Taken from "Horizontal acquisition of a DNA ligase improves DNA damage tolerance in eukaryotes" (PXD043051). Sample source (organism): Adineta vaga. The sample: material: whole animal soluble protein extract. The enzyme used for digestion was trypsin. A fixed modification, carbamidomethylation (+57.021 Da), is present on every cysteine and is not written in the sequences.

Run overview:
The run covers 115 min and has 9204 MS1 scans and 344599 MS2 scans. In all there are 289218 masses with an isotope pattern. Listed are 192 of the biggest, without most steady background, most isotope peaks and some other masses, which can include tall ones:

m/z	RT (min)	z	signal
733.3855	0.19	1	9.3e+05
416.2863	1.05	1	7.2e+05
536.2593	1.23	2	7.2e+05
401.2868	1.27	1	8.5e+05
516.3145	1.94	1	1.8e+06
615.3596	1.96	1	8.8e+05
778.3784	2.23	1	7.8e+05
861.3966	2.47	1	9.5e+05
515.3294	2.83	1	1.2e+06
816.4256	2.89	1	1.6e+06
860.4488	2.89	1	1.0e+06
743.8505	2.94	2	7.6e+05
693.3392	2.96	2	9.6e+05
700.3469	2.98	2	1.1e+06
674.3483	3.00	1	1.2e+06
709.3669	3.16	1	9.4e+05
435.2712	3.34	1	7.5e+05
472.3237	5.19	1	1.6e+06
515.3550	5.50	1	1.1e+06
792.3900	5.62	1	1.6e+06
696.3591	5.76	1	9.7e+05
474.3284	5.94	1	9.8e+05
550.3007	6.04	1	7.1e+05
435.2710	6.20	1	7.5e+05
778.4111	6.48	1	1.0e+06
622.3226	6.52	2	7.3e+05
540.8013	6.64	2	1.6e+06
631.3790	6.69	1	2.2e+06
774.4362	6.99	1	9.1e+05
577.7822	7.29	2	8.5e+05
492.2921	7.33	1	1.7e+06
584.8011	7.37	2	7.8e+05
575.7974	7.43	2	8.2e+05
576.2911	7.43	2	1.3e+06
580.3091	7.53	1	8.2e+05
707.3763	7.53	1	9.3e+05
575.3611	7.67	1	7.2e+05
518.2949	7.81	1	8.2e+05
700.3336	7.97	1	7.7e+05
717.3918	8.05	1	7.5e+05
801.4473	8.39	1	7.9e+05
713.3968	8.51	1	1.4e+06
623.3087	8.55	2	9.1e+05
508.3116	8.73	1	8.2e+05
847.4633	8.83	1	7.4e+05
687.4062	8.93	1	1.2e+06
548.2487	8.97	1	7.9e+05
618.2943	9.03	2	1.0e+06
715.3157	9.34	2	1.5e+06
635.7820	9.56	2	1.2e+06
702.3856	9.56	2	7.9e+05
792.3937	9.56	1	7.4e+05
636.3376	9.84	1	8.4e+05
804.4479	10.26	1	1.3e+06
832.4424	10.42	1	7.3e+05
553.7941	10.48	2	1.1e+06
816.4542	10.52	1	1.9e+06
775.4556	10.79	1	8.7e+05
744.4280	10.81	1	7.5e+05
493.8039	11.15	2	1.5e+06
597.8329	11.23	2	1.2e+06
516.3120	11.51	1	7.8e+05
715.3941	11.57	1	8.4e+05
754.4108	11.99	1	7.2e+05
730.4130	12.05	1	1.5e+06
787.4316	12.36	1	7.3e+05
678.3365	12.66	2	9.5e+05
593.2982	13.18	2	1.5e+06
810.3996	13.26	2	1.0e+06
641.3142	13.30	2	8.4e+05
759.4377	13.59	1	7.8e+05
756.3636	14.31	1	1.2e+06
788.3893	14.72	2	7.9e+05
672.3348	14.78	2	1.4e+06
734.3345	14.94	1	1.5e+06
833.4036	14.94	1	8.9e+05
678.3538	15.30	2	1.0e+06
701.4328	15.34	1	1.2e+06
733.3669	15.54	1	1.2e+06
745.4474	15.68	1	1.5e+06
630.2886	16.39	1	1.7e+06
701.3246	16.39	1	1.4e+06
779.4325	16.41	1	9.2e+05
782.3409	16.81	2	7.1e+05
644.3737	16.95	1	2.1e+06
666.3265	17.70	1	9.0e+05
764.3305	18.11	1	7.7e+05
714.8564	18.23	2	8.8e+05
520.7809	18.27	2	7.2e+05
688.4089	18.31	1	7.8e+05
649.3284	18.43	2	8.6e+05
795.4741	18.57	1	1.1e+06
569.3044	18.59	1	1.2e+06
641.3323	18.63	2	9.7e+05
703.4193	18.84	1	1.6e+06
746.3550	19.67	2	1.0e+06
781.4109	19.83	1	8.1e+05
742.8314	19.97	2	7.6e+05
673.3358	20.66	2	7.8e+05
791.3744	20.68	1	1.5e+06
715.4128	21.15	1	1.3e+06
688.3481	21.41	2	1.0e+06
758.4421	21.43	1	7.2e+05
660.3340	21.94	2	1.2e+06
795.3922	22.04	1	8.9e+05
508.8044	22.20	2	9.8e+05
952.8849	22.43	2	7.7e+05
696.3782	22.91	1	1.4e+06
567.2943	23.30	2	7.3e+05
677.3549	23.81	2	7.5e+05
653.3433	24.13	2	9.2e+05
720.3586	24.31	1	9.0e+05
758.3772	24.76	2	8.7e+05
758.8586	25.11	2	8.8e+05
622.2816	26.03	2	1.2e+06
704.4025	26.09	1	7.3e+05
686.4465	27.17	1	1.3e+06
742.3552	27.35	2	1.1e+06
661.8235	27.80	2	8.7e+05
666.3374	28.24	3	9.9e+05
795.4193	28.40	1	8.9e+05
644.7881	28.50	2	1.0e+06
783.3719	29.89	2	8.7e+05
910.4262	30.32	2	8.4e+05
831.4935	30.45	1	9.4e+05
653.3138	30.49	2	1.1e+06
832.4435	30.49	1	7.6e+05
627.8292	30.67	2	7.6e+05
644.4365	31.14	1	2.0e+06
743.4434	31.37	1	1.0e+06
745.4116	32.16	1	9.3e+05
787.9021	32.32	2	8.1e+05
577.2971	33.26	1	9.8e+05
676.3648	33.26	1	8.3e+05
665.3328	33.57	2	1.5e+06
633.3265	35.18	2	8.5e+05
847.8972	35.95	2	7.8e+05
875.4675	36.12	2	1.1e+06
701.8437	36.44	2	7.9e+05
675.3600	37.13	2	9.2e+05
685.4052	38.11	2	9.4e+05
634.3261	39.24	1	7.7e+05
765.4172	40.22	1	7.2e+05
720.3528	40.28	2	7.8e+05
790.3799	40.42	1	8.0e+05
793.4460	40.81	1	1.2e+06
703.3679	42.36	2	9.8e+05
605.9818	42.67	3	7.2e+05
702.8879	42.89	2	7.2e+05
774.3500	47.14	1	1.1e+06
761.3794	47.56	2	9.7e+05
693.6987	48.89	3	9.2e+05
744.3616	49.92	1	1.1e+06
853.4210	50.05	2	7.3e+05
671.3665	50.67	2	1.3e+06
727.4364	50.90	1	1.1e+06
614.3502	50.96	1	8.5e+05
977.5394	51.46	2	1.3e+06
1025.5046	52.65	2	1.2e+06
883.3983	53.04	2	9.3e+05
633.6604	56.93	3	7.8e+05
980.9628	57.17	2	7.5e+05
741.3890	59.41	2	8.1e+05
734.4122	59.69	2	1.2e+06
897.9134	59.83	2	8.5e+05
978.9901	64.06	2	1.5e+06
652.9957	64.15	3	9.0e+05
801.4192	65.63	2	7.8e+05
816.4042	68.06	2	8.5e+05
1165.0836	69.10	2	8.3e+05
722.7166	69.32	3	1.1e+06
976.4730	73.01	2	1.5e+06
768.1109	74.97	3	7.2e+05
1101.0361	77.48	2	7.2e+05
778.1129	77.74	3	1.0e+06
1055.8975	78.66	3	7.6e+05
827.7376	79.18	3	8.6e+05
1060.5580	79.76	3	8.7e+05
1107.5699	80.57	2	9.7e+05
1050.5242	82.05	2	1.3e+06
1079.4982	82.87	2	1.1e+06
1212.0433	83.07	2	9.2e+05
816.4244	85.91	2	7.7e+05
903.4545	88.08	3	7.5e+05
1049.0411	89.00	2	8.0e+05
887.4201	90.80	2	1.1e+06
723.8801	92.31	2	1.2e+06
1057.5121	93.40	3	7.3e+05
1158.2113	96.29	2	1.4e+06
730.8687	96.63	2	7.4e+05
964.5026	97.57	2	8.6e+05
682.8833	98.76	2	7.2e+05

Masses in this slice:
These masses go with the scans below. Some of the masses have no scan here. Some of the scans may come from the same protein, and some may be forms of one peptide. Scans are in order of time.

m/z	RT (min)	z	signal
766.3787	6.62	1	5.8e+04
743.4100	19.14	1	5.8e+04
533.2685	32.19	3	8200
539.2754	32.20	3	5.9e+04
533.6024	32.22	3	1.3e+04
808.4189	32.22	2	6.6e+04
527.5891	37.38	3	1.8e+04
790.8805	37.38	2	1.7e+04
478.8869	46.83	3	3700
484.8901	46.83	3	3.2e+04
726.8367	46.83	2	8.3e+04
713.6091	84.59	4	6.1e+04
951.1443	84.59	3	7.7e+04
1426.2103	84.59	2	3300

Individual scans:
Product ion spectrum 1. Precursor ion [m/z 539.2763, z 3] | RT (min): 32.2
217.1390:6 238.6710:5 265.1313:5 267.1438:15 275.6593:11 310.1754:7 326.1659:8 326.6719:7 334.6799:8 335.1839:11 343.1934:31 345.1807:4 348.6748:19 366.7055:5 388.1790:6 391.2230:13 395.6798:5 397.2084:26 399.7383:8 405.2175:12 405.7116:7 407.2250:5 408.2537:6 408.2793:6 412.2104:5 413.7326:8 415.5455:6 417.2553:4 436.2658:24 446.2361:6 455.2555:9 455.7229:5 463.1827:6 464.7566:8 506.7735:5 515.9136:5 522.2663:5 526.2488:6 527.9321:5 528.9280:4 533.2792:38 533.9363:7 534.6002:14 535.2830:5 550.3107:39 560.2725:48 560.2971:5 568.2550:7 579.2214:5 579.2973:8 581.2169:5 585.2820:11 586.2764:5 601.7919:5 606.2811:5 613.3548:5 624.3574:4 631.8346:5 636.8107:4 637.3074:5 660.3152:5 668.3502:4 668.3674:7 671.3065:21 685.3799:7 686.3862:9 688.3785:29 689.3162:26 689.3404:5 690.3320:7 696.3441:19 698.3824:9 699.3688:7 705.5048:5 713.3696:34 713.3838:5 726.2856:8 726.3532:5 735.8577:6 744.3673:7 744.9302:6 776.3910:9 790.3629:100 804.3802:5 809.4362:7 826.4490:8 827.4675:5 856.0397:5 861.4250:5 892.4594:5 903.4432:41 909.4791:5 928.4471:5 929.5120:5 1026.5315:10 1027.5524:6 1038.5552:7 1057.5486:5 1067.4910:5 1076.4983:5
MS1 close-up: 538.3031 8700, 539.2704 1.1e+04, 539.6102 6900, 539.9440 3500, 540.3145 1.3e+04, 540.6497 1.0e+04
First choice: KGLHNYLTEYSYK (confidence 99%)
Protein: Aminopeptidase (XAT740_LOCUS37109, A0A815PX16, Adineta ricciae)
Matched peaks: 267.1438 -> b5-NH3^2+, 275.6593 -> b5^2+, 310.1754 -> y2, 348.6748 -> b6-NH3^2+, 395.6798 -> y6^2+, 397.2084 -> y3, 405.2175 -> b7-NH3^2+, 413.7326 -> b7^2+, 436.2658 -> b4, 455.2555 -> b8-H2O^2+, 533.2792 -> prec-H2O^3+, 550.3107 -> b5, 560.2725 -> y4, 601.7919 -> b10-NH3^2+, 671.3065 -> y5-H2O, 685.3799 -> a6, 689.3162 -> y5, 696.3441 -> b6-NH3, 713.3696 -> b6, 726.3532 -> b12-H2O^2+, 735.8577 -> y12-NH3^2+, 744.3673 -> y12^2+, 790.3629 -> y6, 809.4362 -> b7-NH3, 826.4490 -> b7, 903.4432 -> y7, 909.4791 -> b8-H2O, 1038.5552 -> b9-H2O

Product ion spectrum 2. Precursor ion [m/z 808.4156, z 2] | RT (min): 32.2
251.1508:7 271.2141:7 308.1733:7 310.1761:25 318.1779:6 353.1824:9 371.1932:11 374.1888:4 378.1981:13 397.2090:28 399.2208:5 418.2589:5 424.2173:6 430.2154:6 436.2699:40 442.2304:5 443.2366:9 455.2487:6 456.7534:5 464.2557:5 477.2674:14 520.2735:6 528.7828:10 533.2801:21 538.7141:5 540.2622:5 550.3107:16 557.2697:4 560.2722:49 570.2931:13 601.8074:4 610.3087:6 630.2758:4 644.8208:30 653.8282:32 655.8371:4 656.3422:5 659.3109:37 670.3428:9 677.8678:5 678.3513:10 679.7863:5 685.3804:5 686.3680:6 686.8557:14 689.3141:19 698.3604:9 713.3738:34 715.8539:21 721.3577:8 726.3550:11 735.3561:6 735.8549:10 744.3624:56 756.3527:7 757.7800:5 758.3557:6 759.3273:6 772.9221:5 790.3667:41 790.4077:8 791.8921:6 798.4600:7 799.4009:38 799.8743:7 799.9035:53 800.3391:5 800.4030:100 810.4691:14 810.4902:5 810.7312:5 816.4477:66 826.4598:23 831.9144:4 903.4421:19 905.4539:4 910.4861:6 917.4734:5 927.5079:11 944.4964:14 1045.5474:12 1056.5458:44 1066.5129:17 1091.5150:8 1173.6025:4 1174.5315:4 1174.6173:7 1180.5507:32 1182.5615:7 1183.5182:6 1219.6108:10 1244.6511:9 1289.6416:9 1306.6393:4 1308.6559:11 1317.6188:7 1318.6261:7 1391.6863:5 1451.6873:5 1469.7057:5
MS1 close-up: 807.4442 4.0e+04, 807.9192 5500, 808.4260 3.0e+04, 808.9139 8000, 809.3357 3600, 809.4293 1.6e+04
Same neutral mass as scan 1, in a different charge state and at about the same time. Shared peaks include scan 1's b7, y2, y3, y4, y5, y6, y7 and y12^2+.
First choice: KGLHNYLTEYSYK (confidence 99%)
Protein: Aminopeptidase (XAT740_LOCUS37109, A0A815PX16, Adineta ricciae)
Matched peaks: 251.1508 -> internal-LH, 271.2141 -> a3, 308.1733 -> internal-GLH, 310.1761 -> y2, 397.2090 -> y3, 418.2589 -> b4-H2O, 436.2699 -> b4, 455.2487 -> b8-H2O^2+, 464.2557 -> b8^2+, 528.7828 -> b9^2+, 533.2801 -> b5-NH3, 550.3107 -> b5, 560.2722 -> y4, 610.3087 -> b10^2+, 644.8208 -> b11-H2O^2+, 653.8282 -> b11^2+, 659.3109 -> y10^2+, 685.3804 -> a6, 689.3141 -> y5, 713.3738 -> b6, 715.8539 -> y11^2+, 726.3550 -> b12-H2O^2+, 735.3561 -> b12^2+, 735.8549 -> y12-NH3^2+, 744.3624 -> y12^2+, 790.3667 -> y6, 798.4600 -> a7, 799.4009 -> prec-H2O^2+, 799.9035 -> prec-NH3^2+, 800.4030 -> prec-NH3^2+ isotope, 826.4598 -> b7, 903.4421 -> y7, 910.4861 -> b8-NH3, 927.5079 -> b8, 1056.5458 -> b9, 1066.5129 -> y8, 1180.5507 -> y9, 1219.6108 -> b10, 1306.6393 -> b11, 1317.6188 -> y10, 1318.6261 -> y10 isotope, 1451.6873 -> b12-H2O, 1469.7057 -> b12

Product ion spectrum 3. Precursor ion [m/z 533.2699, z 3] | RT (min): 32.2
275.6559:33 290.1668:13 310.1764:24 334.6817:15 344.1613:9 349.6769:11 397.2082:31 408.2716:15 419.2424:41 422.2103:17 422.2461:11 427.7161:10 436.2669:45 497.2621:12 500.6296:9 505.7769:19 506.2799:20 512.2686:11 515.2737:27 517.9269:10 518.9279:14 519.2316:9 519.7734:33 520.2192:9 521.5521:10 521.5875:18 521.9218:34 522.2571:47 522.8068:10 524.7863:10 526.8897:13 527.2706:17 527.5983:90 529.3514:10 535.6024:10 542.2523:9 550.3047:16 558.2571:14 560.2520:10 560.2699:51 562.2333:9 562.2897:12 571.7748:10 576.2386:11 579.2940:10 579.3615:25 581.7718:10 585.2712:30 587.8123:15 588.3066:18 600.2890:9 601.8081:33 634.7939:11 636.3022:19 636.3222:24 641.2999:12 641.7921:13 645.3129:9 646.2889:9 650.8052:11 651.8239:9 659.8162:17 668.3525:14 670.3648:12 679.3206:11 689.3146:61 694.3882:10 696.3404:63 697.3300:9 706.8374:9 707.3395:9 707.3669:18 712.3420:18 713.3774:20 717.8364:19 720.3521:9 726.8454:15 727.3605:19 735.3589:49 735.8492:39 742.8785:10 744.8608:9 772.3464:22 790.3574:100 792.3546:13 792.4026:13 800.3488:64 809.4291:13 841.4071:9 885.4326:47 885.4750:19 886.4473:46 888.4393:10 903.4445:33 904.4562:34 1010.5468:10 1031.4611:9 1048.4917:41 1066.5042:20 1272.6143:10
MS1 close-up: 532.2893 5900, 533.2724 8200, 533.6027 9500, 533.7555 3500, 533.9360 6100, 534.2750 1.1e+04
Compared with scan 1, this peptide measures about 18.02 Da lighter. The peaks in common include that scan's b4, b5, b5^2+, b6, y2, y3, y4 and y5. Moved by the same mass, divided by the ion's charge: scan 1's y6 to 772.3464, y7 to 885.4326, y12^2+ to 735.3589.
First choice: KGLHNYLT[-18.0106]EYSYK (confidence 80%)
Protein: Aminopeptidase (XAT740_LOCUS37109, A0A815PX16, Adineta ricciae), if the peptide is right
Matched peaks: 275.6559 -> b5^2+, 310.1764 -> y2, 397.2082 -> y3, 408.2716 -> a4, 419.2424 -> b4-NH3, 422.2103 -> internal-GLHN, 436.2669 -> b4, 519.7734 -> b9^2+, 527.2706 -> prec-H2O^3+, 527.5983 -> prec-NH3^3+, 542.2523 -> y4-H2O, 550.3047 -> b5, 560.2699 -> y4, 581.7718 -> y9^2+, 636.3022 -> b11-NH3^2+, 641.2999 -> y10-H2O^2+, 641.7921 -> y10-NH3^2+, 689.3146 -> y5, 696.3404 -> b6-NH3, 706.8374 -> y11^2+, 707.3395 -> y11^2+ isotope, 713.3774 -> b6, 717.8364 -> b12-NH3^2+, 726.8454 -> y12-NH3^2+, 735.3589 -> y12^2+, 772.3464 -> y6, 809.4291 -> b7-NH3, 885.4326 -> y7, 1031.4611 -> y8-NH3, 1048.4917 -> y8

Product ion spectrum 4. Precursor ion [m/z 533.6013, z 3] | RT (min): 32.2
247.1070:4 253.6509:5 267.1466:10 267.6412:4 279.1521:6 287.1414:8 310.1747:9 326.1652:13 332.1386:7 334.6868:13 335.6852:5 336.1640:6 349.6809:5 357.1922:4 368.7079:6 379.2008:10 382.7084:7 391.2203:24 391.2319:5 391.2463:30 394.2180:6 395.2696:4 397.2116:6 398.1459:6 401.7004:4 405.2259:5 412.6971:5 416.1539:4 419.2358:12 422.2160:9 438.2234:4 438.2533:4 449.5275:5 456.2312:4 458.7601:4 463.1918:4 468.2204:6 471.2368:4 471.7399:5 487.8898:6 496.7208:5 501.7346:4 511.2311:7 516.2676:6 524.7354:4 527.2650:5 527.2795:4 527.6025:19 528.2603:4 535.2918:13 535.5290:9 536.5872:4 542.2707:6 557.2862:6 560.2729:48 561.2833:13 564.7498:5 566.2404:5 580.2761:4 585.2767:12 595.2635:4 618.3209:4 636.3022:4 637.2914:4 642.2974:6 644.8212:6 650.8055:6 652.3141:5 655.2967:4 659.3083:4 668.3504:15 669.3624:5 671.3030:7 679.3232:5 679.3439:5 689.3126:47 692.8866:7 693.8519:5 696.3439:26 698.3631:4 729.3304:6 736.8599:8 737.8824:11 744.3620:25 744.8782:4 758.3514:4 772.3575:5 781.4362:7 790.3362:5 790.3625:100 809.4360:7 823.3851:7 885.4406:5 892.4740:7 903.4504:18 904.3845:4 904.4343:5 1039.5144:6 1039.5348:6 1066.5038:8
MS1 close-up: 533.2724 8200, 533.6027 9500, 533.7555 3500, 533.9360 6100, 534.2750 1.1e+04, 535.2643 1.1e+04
First choice: no reliable match

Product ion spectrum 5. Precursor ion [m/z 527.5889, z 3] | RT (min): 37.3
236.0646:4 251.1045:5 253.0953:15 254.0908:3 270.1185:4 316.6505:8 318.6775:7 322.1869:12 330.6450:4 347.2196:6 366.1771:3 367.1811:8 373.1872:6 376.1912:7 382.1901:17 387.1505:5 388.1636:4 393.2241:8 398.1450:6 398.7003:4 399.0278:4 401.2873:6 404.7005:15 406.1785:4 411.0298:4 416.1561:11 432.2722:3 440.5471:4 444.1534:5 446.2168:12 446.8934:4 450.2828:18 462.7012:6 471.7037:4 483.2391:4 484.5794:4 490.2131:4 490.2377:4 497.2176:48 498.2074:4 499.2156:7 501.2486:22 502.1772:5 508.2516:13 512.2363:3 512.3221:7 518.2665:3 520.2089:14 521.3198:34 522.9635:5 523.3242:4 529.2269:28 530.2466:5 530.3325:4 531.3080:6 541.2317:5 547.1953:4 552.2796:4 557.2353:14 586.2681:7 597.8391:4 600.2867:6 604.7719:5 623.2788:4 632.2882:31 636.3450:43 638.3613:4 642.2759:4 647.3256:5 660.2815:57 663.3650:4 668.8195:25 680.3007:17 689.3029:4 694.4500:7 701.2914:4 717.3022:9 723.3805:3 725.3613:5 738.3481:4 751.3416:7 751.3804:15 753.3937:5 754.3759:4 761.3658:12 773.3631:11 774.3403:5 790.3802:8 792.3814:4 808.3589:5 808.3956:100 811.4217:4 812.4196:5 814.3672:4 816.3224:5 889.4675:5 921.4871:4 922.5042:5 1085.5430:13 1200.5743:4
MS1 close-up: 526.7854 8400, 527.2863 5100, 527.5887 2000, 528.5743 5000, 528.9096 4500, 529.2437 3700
First choice: MLHDYIGDDAFRK (confidence 99%)
Protein: Aminopeptidase (XAT740_LOCUS37109, A0A815PX16, Adineta ricciae)
Matched peaks: 253.0953 -> internal-HD, 318.6775 -> y5^2+, 330.6450 -> b5^2+, 366.1771 -> internal-LHD, 367.1811 -> y6-H2O^2+, 376.1912 -> y6^2+, 382.1901 -> b3, 404.7005 -> y7^2+, 416.1561 -> internal-HDY, 432.2722 -> y3-H2O, 446.2168 -> y11^3+, 450.2828 -> y3, 490.2377 -> internal-DAFR, 497.2176 -> b4, 521.3198 -> y4, 557.2353 -> b10-H2O^2+, 600.2867 -> y10^2+, 632.2882 -> a5, 636.3450 -> y5, 642.2759 -> b5-H2O, 660.2815 -> b5, 668.8195 -> y11^2+, 725.3613 -> y12^2+, 751.3804 -> y6, 773.3631 -> b6, 790.3802 -> y7-H2O, 808.3956 -> y7, 921.4871 -> y8

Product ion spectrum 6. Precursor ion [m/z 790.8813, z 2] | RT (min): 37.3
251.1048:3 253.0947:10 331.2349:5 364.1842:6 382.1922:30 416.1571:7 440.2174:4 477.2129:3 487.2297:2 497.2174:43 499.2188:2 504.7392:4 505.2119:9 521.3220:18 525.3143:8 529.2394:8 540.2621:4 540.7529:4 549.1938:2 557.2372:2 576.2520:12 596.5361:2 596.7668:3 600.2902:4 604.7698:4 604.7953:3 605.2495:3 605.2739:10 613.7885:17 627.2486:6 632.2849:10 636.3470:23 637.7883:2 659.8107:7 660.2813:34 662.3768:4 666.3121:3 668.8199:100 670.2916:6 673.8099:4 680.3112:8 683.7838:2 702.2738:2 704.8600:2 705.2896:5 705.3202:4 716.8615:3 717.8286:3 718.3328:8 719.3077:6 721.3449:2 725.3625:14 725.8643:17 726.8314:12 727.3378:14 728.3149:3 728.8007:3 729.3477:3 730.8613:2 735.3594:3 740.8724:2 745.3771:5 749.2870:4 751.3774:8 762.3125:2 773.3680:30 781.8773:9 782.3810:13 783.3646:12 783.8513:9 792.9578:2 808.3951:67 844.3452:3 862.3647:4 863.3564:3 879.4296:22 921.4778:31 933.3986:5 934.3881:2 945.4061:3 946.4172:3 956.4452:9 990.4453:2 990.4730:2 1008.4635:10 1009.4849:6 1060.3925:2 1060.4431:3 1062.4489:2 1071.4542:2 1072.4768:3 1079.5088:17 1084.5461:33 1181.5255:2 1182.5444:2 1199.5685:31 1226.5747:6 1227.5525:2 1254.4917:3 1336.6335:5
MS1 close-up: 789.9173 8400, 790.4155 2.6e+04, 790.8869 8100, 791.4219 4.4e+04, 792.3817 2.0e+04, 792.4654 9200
Same neutral mass as scan 5, at another charge and at about the same time. The peaks in common include that scan's y4, y5, y6, y7, y8, y10^2+, y11^2+ and y12^2+.
First choice: MLHDYIGDDAFRK (confidence 99%)
Protein: Aminopeptidase (XAT740_LOCUS37109, A0A815PX16, Adineta ricciae)
Matched peaks: 253.0947 -> internal-HD, 364.1842 -> b3-H2O, 382.1922 -> b3, 416.1571 -> internal-HDY, 497.2174 -> b4, 521.3220 -> y4, 529.2394 -> internal-LHDY, 557.2372 -> b10-H2O^2+, 600.2902 -> y10^2+, 632.2849 -> a5, 636.3470 -> y5, 659.8107 -> y11-H2O^2+, 660.2813 -> b5, 668.8199 -> y11^2+, 717.8286 -> b12^2+, 725.3625 -> y12^2+, 725.8643 -> y12^2+ isotope, 745.3771 -> a6, 751.3774 -> y6, 773.3680 -> b6, 781.8773 -> prec-H2O^2+, 782.3810 -> prec-H2O^2+ isotope, 808.3951 -> y7, 921.4778 -> y8, 945.4061 -> b8, 946.4172 -> b8 isotope, 1060.4431 -> b9, 1084.5461 -> y9, 1182.5444 -> y10-NH3, 1199.5685 -> y10, 1336.6335 -> y11

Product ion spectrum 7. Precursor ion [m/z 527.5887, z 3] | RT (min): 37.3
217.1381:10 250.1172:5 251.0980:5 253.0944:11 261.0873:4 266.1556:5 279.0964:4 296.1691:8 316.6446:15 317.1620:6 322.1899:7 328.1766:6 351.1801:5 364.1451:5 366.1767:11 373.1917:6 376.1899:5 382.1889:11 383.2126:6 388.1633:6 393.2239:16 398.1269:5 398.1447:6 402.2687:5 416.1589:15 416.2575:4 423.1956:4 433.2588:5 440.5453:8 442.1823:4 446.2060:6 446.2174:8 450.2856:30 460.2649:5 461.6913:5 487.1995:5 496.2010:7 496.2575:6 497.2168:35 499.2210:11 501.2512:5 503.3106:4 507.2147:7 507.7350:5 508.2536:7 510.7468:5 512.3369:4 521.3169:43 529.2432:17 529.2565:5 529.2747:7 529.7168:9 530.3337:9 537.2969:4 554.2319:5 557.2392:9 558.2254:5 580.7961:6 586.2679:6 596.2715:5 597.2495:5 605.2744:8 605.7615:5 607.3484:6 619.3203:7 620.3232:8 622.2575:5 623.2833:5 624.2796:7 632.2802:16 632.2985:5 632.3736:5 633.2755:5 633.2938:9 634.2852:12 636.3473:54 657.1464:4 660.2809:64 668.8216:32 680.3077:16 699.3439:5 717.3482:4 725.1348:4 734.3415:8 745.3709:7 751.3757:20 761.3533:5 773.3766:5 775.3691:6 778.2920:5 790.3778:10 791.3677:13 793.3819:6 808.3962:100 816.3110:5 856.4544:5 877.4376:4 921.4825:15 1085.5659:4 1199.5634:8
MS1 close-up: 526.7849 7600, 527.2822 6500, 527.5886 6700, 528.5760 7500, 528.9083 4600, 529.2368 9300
The same precursor as scan 5 and at about the same time. Shared peaks include scan 5's y4, y5, y6, y6^2+, y7, y8, y11^2+ and y11^3+.
First choice: MLHDYIGDDAFRK (confidence 99%)
Protein: Aminopeptidase (XAT740_LOCUS37109, A0A815PX16, Adineta ricciae)
Matched peaks: 217.1381 -> a2, 253.0944 -> internal-HD, 279.0964 -> internal-DY, 366.1767 -> internal-LHD, 376.1899 -> y6^2+, 382.1889 -> b3, 416.1589 -> internal-HDY, 433.2588 -> y3-NH3, 446.2174 -> y11^3+, 450.2856 -> y3, 497.2168 -> b4, 503.3106 -> y4-H2O, 521.3169 -> y4, 529.2432 -> internal-LHDY, 557.2392 -> b10-H2O^2+, 619.3203 -> y5-NH3, 636.3473 -> y5, 660.2809 -> b5, 668.8216 -> y11^2+, 734.3415 -> y6-NH3, 745.3709 -> a6, 751.3757 -> y6, 773.3766 -> b6, 790.3778 -> y7-H2O, 791.3677 -> y7-NH3, 808.3962 -> y7, 921.4825 -> y8, 1199.5634 -> y10

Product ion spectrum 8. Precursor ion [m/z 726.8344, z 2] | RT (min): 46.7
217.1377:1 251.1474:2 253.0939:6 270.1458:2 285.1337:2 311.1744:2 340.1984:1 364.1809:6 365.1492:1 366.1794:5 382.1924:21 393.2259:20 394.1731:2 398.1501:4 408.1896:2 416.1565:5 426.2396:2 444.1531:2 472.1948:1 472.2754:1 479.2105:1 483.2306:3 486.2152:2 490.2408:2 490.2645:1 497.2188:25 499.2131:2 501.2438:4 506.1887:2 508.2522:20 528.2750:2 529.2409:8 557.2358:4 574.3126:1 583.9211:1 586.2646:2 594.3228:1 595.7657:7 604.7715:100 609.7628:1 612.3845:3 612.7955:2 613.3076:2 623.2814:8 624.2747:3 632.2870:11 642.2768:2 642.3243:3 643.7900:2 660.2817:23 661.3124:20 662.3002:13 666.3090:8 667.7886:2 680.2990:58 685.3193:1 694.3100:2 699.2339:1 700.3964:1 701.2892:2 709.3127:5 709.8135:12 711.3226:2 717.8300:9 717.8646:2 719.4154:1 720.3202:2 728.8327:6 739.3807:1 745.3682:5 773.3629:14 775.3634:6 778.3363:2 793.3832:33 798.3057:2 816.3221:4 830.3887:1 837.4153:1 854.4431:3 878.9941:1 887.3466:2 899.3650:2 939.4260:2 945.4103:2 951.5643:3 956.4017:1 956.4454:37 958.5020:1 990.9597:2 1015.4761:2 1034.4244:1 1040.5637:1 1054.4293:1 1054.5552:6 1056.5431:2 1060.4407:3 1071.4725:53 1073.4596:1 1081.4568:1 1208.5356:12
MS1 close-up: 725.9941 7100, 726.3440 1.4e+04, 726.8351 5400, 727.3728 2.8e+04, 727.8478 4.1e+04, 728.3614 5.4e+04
Compared with scan 7, the neutral mass is about 128.09 Da lighter. The peaks in common include that scan's b3, b4, b5 and b6. Shifted by that mass: that scan's y4 to 393.2259 (y3 here), y5 to 508.2522 (y4 here), y6 to 623.2814 (y5 here), y7 to 680.2990 (y6 here), y8 to 793.3832 (y7 here).
First choice: MLHDYIGDDAFR (confidence 99%)
Protein: Aminopeptidase (XAT740_LOCUS37109, A0A815PX16, Adineta ricciae)
Matched peaks: 217.1377 -> a2, 253.0939 -> internal-HD, 364.1809 -> b3-H2O, 366.1794 -> internal-LHD, 382.1924 -> b3, 393.2259 -> y3, 416.1565 -> internal-HDY, 479.2105 -> b4-H2O, 490.2408 -> y4-H2O, 497.2188 -> b4, 508.2522 -> y4, 529.2409 -> internal-LHDY, 557.2358 -> b10-H2O^2+, 595.7657 -> y10-H2O^2+, 604.7715 -> y10^2+, 623.2814 -> y5, 632.2870 -> a5, 642.2768 -> b5-H2O, 660.2817 -> b5, 661.3124 -> y11^2+, 680.2990 -> y6, 717.8300 -> prec-H2O^2+, 745.3682 -> a6, 773.3629 -> b6, 793.3832 -> y7, 830.3887 -> b7, 939.4260 -> y8-NH3, 945.4103 -> b8, 956.4454 -> y8, 1060.4407 -> b9, 1071.4725 -> y9, 1208.5356 -> y10

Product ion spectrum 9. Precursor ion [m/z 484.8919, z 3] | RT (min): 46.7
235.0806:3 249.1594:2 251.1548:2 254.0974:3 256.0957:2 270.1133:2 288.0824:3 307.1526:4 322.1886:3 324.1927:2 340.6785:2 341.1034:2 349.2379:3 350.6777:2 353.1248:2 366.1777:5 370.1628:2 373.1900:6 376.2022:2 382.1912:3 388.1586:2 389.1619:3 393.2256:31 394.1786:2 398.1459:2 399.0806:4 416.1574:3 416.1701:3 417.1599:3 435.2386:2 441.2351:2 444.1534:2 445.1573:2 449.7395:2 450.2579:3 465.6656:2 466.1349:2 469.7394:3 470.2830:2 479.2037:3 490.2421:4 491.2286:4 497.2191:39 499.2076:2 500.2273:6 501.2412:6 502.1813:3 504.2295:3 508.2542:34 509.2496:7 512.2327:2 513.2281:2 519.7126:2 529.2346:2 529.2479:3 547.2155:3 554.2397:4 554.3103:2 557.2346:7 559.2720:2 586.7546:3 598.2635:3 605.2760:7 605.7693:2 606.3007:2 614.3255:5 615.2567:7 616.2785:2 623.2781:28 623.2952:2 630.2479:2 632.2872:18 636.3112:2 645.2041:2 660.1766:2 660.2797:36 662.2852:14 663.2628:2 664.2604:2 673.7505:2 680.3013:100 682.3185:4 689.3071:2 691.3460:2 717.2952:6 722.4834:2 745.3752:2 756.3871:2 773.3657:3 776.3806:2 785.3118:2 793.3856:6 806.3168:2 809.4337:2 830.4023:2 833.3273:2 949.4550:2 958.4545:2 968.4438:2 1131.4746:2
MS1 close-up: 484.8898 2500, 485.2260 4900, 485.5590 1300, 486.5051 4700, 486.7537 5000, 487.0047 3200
Same neutral mass as scan 8, at another charge and at about the same time. The peaks in common include that scan's b4, b5, b6, y3, y4, y5, y6 and y7.
First choice: MLHDYIGDDAFR (confidence 99%)
Protein: Aminopeptidase (XAT740_LOCUS37109, A0A815PX16, Adineta ricciae)
Matched peaks: 288.0824 -> internal-GDD, 322.1886 -> y2, 366.1777 -> internal-LHD, 376.2022 -> y3-NH3, 382.1912 -> b3, 393.2256 -> y3, 416.1574 -> internal-HDY, 479.2037 -> b4-H2O, 490.2421 -> y4-H2O, 491.2286 -> y4-NH3, 497.2191 -> b4, 508.2542 -> y4, 557.2346 -> b10-H2O^2+, 623.2781 -> y5, 632.2872 -> a5, 660.2797 -> b5, 662.2852 -> y6-H2O, 680.3013 -> y6, 745.3752 -> a6, 773.3657 -> b6, 793.3856 -> y7, 1131.4746 -> b10

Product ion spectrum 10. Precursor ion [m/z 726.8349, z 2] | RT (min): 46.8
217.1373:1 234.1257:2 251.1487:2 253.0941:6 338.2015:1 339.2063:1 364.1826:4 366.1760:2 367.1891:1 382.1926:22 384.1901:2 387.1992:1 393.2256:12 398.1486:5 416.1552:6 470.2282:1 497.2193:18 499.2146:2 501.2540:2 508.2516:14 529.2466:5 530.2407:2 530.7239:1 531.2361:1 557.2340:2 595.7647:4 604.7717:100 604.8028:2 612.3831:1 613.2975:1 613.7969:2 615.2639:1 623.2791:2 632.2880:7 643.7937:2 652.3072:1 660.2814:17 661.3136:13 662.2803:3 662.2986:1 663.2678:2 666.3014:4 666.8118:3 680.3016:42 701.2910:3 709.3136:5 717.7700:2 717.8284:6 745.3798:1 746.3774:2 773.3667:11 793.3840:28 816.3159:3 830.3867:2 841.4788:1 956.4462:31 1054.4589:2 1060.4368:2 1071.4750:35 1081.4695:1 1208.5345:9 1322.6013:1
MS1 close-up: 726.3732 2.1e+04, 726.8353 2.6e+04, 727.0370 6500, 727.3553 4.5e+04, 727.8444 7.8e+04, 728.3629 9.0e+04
Same precursor as scan 8 and at about the same time. Shared peaks include scan 8's y5, y6, y7, y8, y9, y10, y10^2+ and y11^2+.
First choice: MLHDYIGDDAFR (confidence 99%)
Protein: Aminopeptidase (XAT740_LOCUS37109, A0A815PX16, Adineta ricciae)
Matched peaks: 217.1373 -> a2, 251.1487 -> internal-LH, 253.0941 -> internal-HD, 364.1826 -> b3-H2O, 366.1760 -> internal-LHD, 382.1926 -> b3, 393.2256 -> y3, 416.1552 -> internal-HDY, 497.2193 -> b4, 508.2516 -> y4, 530.7239 -> b9^2+, 557.2340 -> b10-H2O^2+, 595.7647 -> y10-H2O^2+, 604.7717 -> y10^2+, 623.2791 -> y5, 632.2880 -> a5, 652.3072 -> y11-H2O^2+, 660.2814 -> b5, 661.3136 -> y11^2+, 663.2678 -> y6-NH3, 680.3016 -> y6, 717.8284 -> prec-H2O^2+, 773.3667 -> b6, 793.3840 -> y7, 830.3867 -> b7, 956.4462 -> y8, 1060.4368 -> b9, 1071.4750 -> y9, 1208.5345 -> y10

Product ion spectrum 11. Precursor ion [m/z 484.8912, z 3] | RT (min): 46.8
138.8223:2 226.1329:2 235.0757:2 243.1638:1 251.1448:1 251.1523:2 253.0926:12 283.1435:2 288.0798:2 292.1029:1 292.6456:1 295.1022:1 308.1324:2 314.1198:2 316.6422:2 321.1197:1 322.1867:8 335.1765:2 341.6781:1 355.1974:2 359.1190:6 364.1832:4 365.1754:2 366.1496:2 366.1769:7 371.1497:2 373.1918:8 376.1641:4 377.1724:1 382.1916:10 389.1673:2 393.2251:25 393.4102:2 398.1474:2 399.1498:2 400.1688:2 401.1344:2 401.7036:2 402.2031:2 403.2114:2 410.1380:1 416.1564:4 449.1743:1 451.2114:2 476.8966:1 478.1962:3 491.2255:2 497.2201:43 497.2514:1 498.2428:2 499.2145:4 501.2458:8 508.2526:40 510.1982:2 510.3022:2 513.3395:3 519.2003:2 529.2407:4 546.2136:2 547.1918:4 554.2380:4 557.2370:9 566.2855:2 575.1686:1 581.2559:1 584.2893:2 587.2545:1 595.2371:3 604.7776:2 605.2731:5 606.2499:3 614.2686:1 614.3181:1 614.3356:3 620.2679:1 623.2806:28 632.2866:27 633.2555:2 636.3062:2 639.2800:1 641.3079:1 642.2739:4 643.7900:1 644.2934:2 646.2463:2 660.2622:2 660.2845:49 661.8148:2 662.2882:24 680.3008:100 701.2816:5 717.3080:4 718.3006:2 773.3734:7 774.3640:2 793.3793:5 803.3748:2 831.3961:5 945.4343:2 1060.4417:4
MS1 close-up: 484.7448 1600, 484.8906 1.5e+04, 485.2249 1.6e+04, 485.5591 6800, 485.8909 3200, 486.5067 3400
The same precursor as scan 9 and at about the same time. Recurring here: scan 9's b5, b6, y2, y3, y4, y5, y6 and y7.
First choice: MLHDYIGDDAFR (confidence 99%)
Protein: Aminopeptidase (XAT740_LOCUS37109, A0A815PX16, Adineta ricciae)
Matched peaks: 251.1523 -> internal-LH, 253.0926 -> internal-HD, 322.1867 -> y2, 359.1190 -> internal-GDDA, 364.1832 -> b3-H2O, 366.1769 -> internal-LHD, 382.1916 -> b3, 393.2251 -> y3, 416.1564 -> internal-HDY, 491.2255 -> y4-NH3, 497.2201 -> b4, 508.2526 -> y4, 529.2407 -> internal-LHDY, 557.2370 -> b10-H2O^2+, 604.7776 -> y10^2+, 605.2731 -> y5-H2O, 606.2499 -> y5-NH3, 623.2806 -> y5, 632.2866 -> a5, 642.2739 -> b5-H2O, 660.2845 -> b5, 662.2882 -> y6-H2O, 680.3008 -> y6, 773.3734 -> b6, 793.3793 -> y7, 1060.4417 -> b9

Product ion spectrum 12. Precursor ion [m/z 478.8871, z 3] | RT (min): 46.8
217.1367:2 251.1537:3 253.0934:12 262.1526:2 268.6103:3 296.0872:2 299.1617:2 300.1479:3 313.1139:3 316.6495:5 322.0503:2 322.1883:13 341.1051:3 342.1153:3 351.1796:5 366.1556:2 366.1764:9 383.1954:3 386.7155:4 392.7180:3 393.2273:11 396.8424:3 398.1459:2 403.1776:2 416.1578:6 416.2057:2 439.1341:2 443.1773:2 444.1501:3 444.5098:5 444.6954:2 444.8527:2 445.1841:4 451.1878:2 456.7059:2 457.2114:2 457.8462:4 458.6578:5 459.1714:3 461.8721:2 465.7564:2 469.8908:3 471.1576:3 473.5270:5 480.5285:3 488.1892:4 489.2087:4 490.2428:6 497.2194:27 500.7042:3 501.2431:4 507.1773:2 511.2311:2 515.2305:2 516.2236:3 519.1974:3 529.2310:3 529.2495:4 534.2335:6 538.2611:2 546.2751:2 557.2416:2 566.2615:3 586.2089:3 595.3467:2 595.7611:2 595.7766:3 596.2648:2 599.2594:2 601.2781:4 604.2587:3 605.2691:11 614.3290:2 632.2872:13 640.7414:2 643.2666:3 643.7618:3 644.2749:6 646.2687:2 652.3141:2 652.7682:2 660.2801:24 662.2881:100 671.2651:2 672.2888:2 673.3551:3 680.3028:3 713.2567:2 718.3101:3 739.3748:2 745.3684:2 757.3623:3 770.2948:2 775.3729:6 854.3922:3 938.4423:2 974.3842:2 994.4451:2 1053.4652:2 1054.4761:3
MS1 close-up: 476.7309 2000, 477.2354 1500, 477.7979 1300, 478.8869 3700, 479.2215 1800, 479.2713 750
Against scan 11, this peptide measures about 18.01 Da lighter. Shared peaks include that scan's b4, b5, y2 and y3. Shifted by that mass, divided by the ion's charge: scan 11's y4 to 490.2428, y5 to 605.2691, y6 to 662.2881, y7 to 775.3729, y10^2+ to 595.7611.
First choice: MLHDYIGDD[-18.0106]AFR (confidence 80%); or MLHDYIGD[-18.0106]DAFR (confidence 5%)
Positional isomers that this scan does not fully resolve.
Protein: Aminopeptidase (XAT740_LOCUS37109, A0A815PX16, Adineta ricciae)
Matched peaks under the best match: 217.1367 -> a2, 253.0934 -> internal-HD, 322.1883 -> y2, 366.1764 -> internal-LHD, 393.2273 -> y3, 416.1578 -> internal-HDY, 490.2428 -> y4, 497.2194 -> b4, 557.2416 -> b10^2+, 595.7611 -> y10^2+, 596.2648 -> y10^2+ isotope, 605.2691 -> y5, 632.2872 -> a5, 644.2749 -> y6-H2O, 652.3141 -> y11^2+, 660.2801 -> b5, 662.2881 -> y6, 757.3623 -> y7-H2O, 775.3729 -> y7, 938.4423 -> y8, 1053.4652 -> y9

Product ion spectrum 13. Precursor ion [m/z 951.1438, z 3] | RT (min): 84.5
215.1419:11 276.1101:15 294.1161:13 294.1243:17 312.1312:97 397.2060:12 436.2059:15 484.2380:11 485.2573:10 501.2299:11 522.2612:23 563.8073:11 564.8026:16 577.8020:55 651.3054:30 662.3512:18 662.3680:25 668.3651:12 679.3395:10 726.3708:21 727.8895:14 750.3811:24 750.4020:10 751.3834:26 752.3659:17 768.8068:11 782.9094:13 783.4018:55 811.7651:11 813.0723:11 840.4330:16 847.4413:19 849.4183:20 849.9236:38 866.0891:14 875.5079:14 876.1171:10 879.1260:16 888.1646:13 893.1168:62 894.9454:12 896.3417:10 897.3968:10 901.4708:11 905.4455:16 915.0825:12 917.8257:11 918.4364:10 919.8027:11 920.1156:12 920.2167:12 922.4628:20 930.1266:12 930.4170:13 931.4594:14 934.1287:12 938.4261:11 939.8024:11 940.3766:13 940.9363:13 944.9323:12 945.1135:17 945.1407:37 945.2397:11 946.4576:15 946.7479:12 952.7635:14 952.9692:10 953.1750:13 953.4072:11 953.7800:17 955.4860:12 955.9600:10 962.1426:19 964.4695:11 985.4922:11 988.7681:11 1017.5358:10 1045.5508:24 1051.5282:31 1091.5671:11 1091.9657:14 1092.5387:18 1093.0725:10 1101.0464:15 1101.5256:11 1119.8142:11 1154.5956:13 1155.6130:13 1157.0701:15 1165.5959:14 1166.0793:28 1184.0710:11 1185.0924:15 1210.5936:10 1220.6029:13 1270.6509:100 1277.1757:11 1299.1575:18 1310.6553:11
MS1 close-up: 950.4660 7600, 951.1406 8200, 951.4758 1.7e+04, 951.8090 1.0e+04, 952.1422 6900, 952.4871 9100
First choice: SSHPIEVPIGHPAEIDEIFDAISYSK (confidence 99%)
Protein: Aminopeptidase (XAT740_LOCUS37109, A0A815PX16, Adineta ricciae)
Matched peaks: 294.1161 -> b3-H2O, 312.1312 -> b3, 397.2060 -> y3, 484.2380 -> y4, 522.2612 -> b5, 577.8020 -> b11^2+, 651.3054 -> b6, 668.3651 -> y6, 726.3708 -> b14^2+, 750.3811 -> b7, 782.9094 -> b15^2+, 783.4018 -> y7, 840.4330 -> b16^2+, 847.4413 -> b8, 849.4183 -> y15^2+, 849.9236 -> y15^2+ isotope, 893.1168 -> y24^3+, 945.1407 -> prec-H2O^3+, 946.4576 -> y17^2+, 1017.5358 -> b10, 1051.5282 -> y19^2+, 1092.5387 -> b20^2+, 1101.0464 -> y20^2+, 1154.5956 -> b11, 1157.0701 -> y21-NH3^2+, 1165.5959 -> y21^2+, 1270.6509 -> y23^2+

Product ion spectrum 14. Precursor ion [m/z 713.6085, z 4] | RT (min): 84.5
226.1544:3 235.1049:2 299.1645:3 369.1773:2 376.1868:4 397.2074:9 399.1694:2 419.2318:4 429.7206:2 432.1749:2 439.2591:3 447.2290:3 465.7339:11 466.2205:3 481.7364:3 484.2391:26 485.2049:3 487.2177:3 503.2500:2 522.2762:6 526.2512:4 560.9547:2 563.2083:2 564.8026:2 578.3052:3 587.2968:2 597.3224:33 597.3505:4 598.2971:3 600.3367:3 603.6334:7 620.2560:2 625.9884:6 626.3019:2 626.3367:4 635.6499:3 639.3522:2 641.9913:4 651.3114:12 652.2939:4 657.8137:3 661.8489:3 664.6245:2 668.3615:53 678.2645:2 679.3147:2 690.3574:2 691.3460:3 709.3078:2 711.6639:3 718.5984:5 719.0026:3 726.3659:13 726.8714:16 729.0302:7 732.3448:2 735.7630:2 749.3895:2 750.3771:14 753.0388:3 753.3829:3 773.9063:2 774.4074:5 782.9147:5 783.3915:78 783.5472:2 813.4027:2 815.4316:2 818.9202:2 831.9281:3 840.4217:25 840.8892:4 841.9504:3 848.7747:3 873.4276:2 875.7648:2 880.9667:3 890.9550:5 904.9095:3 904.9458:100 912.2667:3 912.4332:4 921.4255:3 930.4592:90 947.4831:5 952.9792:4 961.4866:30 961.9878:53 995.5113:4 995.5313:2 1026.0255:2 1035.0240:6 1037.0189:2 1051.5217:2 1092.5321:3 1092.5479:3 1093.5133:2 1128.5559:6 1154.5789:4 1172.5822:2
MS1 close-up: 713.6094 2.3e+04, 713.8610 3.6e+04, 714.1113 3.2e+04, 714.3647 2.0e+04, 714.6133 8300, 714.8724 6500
The same neutral mass as scan 13, at another charge and at about the same time. Shared peaks include scan 13's b15^2+, b16^2+, b20^2+, y3, y4, y6, y7 and y19^2+.
First choice: SSHPIEVPIGHPAEIDEIFDAISYSK (confidence 99%)
Protein: Aminopeptidase (XAT740_LOCUS37109, A0A815PX16, Adineta ricciae)
Matched peaks: 299.1645 -> y5^2+, 376.1868 -> internal-IFD, 397.2074 -> y3, 465.7339 -> y8^2+, 466.2205 -> y4-H2O, 484.2391 -> y4, 522.2762 -> b5, 526.2512 -> internal-PAEID, 597.3224 -> y5, 603.6334 -> b17^3+, 626.3367 -> b12^2+, 651.3114 -> b6, 661.8489 -> b13^2+, 668.3615 -> y6, 690.3574 -> b19^3+, 726.3659 -> b14^2+, 726.8714 -> b14^2+ isotope, 750.3771 -> b7, 773.9063 -> b15-H2O^2+, 782.9147 -> b15^2+, 783.3915 -> y7, 840.4217 -> b16^2+, 840.8892 -> y15-NH3^2+, 873.4276 -> b24^3+, 904.9458 -> b17^2+, 912.4332 -> y8-H2O, 930.4592 -> y8, 961.4866 -> b18^2+, 961.9878 -> b18^2+ isotope, 1026.0255 -> b19-H2O^2+, 1035.0240 -> b19^2+, 1051.5217 -> y19^2+, 1092.5321 -> b20^2+, 1092.5479 -> y20-NH3^2+, 1154.5789 -> b11, 1172.5822 -> y10

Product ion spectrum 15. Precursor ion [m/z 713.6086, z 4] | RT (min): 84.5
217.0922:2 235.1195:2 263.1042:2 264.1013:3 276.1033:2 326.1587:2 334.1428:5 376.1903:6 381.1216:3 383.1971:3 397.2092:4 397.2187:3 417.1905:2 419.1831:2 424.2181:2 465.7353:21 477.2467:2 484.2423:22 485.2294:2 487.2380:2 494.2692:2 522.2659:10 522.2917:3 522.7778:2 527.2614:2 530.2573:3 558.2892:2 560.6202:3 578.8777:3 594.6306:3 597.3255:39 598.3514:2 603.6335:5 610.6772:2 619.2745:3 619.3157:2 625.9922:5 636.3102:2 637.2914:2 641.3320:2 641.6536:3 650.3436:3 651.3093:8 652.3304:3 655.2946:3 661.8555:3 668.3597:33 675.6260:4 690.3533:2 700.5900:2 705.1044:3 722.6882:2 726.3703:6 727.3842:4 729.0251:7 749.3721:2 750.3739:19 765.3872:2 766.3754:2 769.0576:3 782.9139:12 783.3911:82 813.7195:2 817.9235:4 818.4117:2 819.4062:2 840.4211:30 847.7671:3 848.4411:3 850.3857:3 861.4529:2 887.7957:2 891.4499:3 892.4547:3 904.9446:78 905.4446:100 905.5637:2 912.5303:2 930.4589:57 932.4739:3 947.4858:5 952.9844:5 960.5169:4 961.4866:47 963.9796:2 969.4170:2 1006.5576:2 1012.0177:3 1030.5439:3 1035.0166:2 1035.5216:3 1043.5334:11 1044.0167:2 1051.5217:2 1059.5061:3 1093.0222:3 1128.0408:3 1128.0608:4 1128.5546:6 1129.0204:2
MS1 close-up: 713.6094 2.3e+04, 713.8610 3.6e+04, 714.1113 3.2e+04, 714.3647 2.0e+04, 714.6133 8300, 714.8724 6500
The same precursor as scan 14 and at about the same time. The peaks in common include that scan's y3, y4, y5, y6, y7, y8, y8^2+ and y19^2+.
First choice: SSHPIEVPIGHPAEIDEIFDAISYSK (confidence 99%)
Protein: Aminopeptidase (XAT740_LOCUS37109, A0A815PX16, Adineta ricciae)
Matched peaks: 235.1195 -> internal-HP, 263.1042 -> internal-FD, 326.1587 -> b6^2+, 334.1428 -> internal-FDA, 376.1903 -> internal-IFD, 383.1971 -> y7-H2O^2+, 397.2092 -> y3, 424.2181 -> b8^2+, 465.7353 -> y8^2+, 477.2467 -> internal-HPIE, 484.2423 -> y4, 522.2659 -> b5, 560.6202 -> b16^3+, 597.3255 -> y5, 603.6335 -> b17^3+, 641.3320 -> b18^3+, 650.3436 -> y6-H2O, 651.3093 -> b6, 655.2946 -> internal-PAEIDE, 661.8555 -> b13^2+, 668.3597 -> y6, 690.3533 -> b19^3+, 726.3703 -> b14^2+, 750.3739 -> b7, 765.3872 -> y13^2+, 766.3754 -> y7-NH3, 782.9139 -> b15^2+, 783.3911 -> y7, 840.4211 -> b16^2+, 904.9446 -> b17^2+, 905.4446 -> b17^2+ isotope, 930.4589 -> y8, 960.5169 -> b9, 961.4866 -> b18^2+, 1035.0166 -> b19^2+, 1035.5216 -> b19^2+ isotope, 1043.5334 -> y9, 1051.5217 -> y19^2+, 1128.0608 -> b21^2+, 1128.5546 -> b21^2+ isotope

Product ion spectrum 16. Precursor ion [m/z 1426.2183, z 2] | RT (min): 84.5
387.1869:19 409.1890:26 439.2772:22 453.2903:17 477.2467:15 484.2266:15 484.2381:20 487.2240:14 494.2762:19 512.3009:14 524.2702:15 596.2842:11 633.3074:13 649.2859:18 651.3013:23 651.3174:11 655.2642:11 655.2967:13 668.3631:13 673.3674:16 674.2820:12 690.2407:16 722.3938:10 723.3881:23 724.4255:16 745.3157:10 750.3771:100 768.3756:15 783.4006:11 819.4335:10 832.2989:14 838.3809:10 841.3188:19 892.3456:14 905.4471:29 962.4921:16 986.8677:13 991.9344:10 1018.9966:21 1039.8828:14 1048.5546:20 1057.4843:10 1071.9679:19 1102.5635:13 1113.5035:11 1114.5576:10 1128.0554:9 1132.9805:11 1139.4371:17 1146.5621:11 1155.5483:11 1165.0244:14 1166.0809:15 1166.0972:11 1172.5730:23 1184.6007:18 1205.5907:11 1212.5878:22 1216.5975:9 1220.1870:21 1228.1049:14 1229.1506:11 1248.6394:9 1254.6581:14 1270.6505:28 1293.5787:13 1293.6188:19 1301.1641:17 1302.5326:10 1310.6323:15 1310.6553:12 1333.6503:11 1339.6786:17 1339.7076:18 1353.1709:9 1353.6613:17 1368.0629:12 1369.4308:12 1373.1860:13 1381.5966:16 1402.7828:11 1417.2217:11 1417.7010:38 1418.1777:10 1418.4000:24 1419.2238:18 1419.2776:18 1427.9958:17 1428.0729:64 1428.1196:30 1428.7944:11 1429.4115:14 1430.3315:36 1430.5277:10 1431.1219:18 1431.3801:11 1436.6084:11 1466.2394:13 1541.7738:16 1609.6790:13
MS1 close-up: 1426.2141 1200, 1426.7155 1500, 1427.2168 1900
Same neutral mass as scan 13, in a different charge state and at about the same time. The peaks in common include that scan's b6, b7, y4, y6, y7 and y23^2+.
First choice: SSHPIEVPIGHPAEIDEIFDAISYSK (confidence 90%)
Protein: Aminopeptidase (XAT740_LOCUS37109, A0A815PX16, Adineta ricciae)
Matched peaks: 387.1869 -> internal-DAIS, 409.1890 -> b4, 477.2467 -> internal-HPIE, 484.2381 -> y4, 633.3074 -> b6-H2O, 651.3174 -> b6, 655.2967 -> internal-PAEIDE, 668.3631 -> y6, 750.3771 -> b7, 783.4006 -> y7, 1128.0554 -> b21^2+, 1155.5483 -> y10-NH3, 1172.5730 -> y10, 1184.6007 -> b22^2+, 1228.1049 -> b23^2+, 1270.6505 -> y23^2+, 1353.1709 -> b25^2+, 1353.6613 -> b25^2+ isotope, 1417.2217 -> prec-H2O^2+, 1417.7010 -> prec-NH3^2+

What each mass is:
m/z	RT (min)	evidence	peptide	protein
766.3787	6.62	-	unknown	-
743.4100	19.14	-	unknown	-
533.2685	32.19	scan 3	KGLHNYLT[-18.0106]EYSYK (uncertain)	Aminopeptidase (A0A815PX16), if the peptide is right
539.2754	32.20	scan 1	KGLHNYLTEYSYK	Aminopeptidase (A0A815PX16)
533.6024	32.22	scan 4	unknown	-
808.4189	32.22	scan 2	KGLHNYLTEYSYK	Aminopeptidase (A0A815PX16)
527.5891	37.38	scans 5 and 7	MLHDYIGDDAFRK	Aminopeptidase (A0A815PX16)
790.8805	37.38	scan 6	MLHDYIGDDAFRK	Aminopeptidase (A0A815PX16)
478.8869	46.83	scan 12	MLHDYIGDD[-18.0106]AFR (site uncertain)	Aminopeptidase (A0A815PX16)
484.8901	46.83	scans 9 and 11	MLHDYIGDDAFR	Aminopeptidase (A0A815PX16)
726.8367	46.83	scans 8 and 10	MLHDYIGDDAFR	Aminopeptidase (A0A815PX16)
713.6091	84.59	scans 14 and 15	SSHPIEVPIGHPAEIDEIFDAISYSK	Aminopeptidase (A0A815PX16)
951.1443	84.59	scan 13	SSHPIEVPIGHPAEIDEIFDAISYSK	Aminopeptidase (A0A815PX16)
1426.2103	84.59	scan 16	SSHPIEVPIGHPAEIDEIFDAISYSK	Aminopeptidase (A0A815PX16)

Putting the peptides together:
- Scans 1, 2, 5, 6, 7, 8, 9, 10, 11, 12, 13, 14, 15 and 16: 4 peptides of Aminopeptidase (XAT740_LOCUS37109, A0A815PX16, Adineta ricciae). These scans cover residues 377-402 and 409-433 of its 874 residues. Scan 3 may belong here too.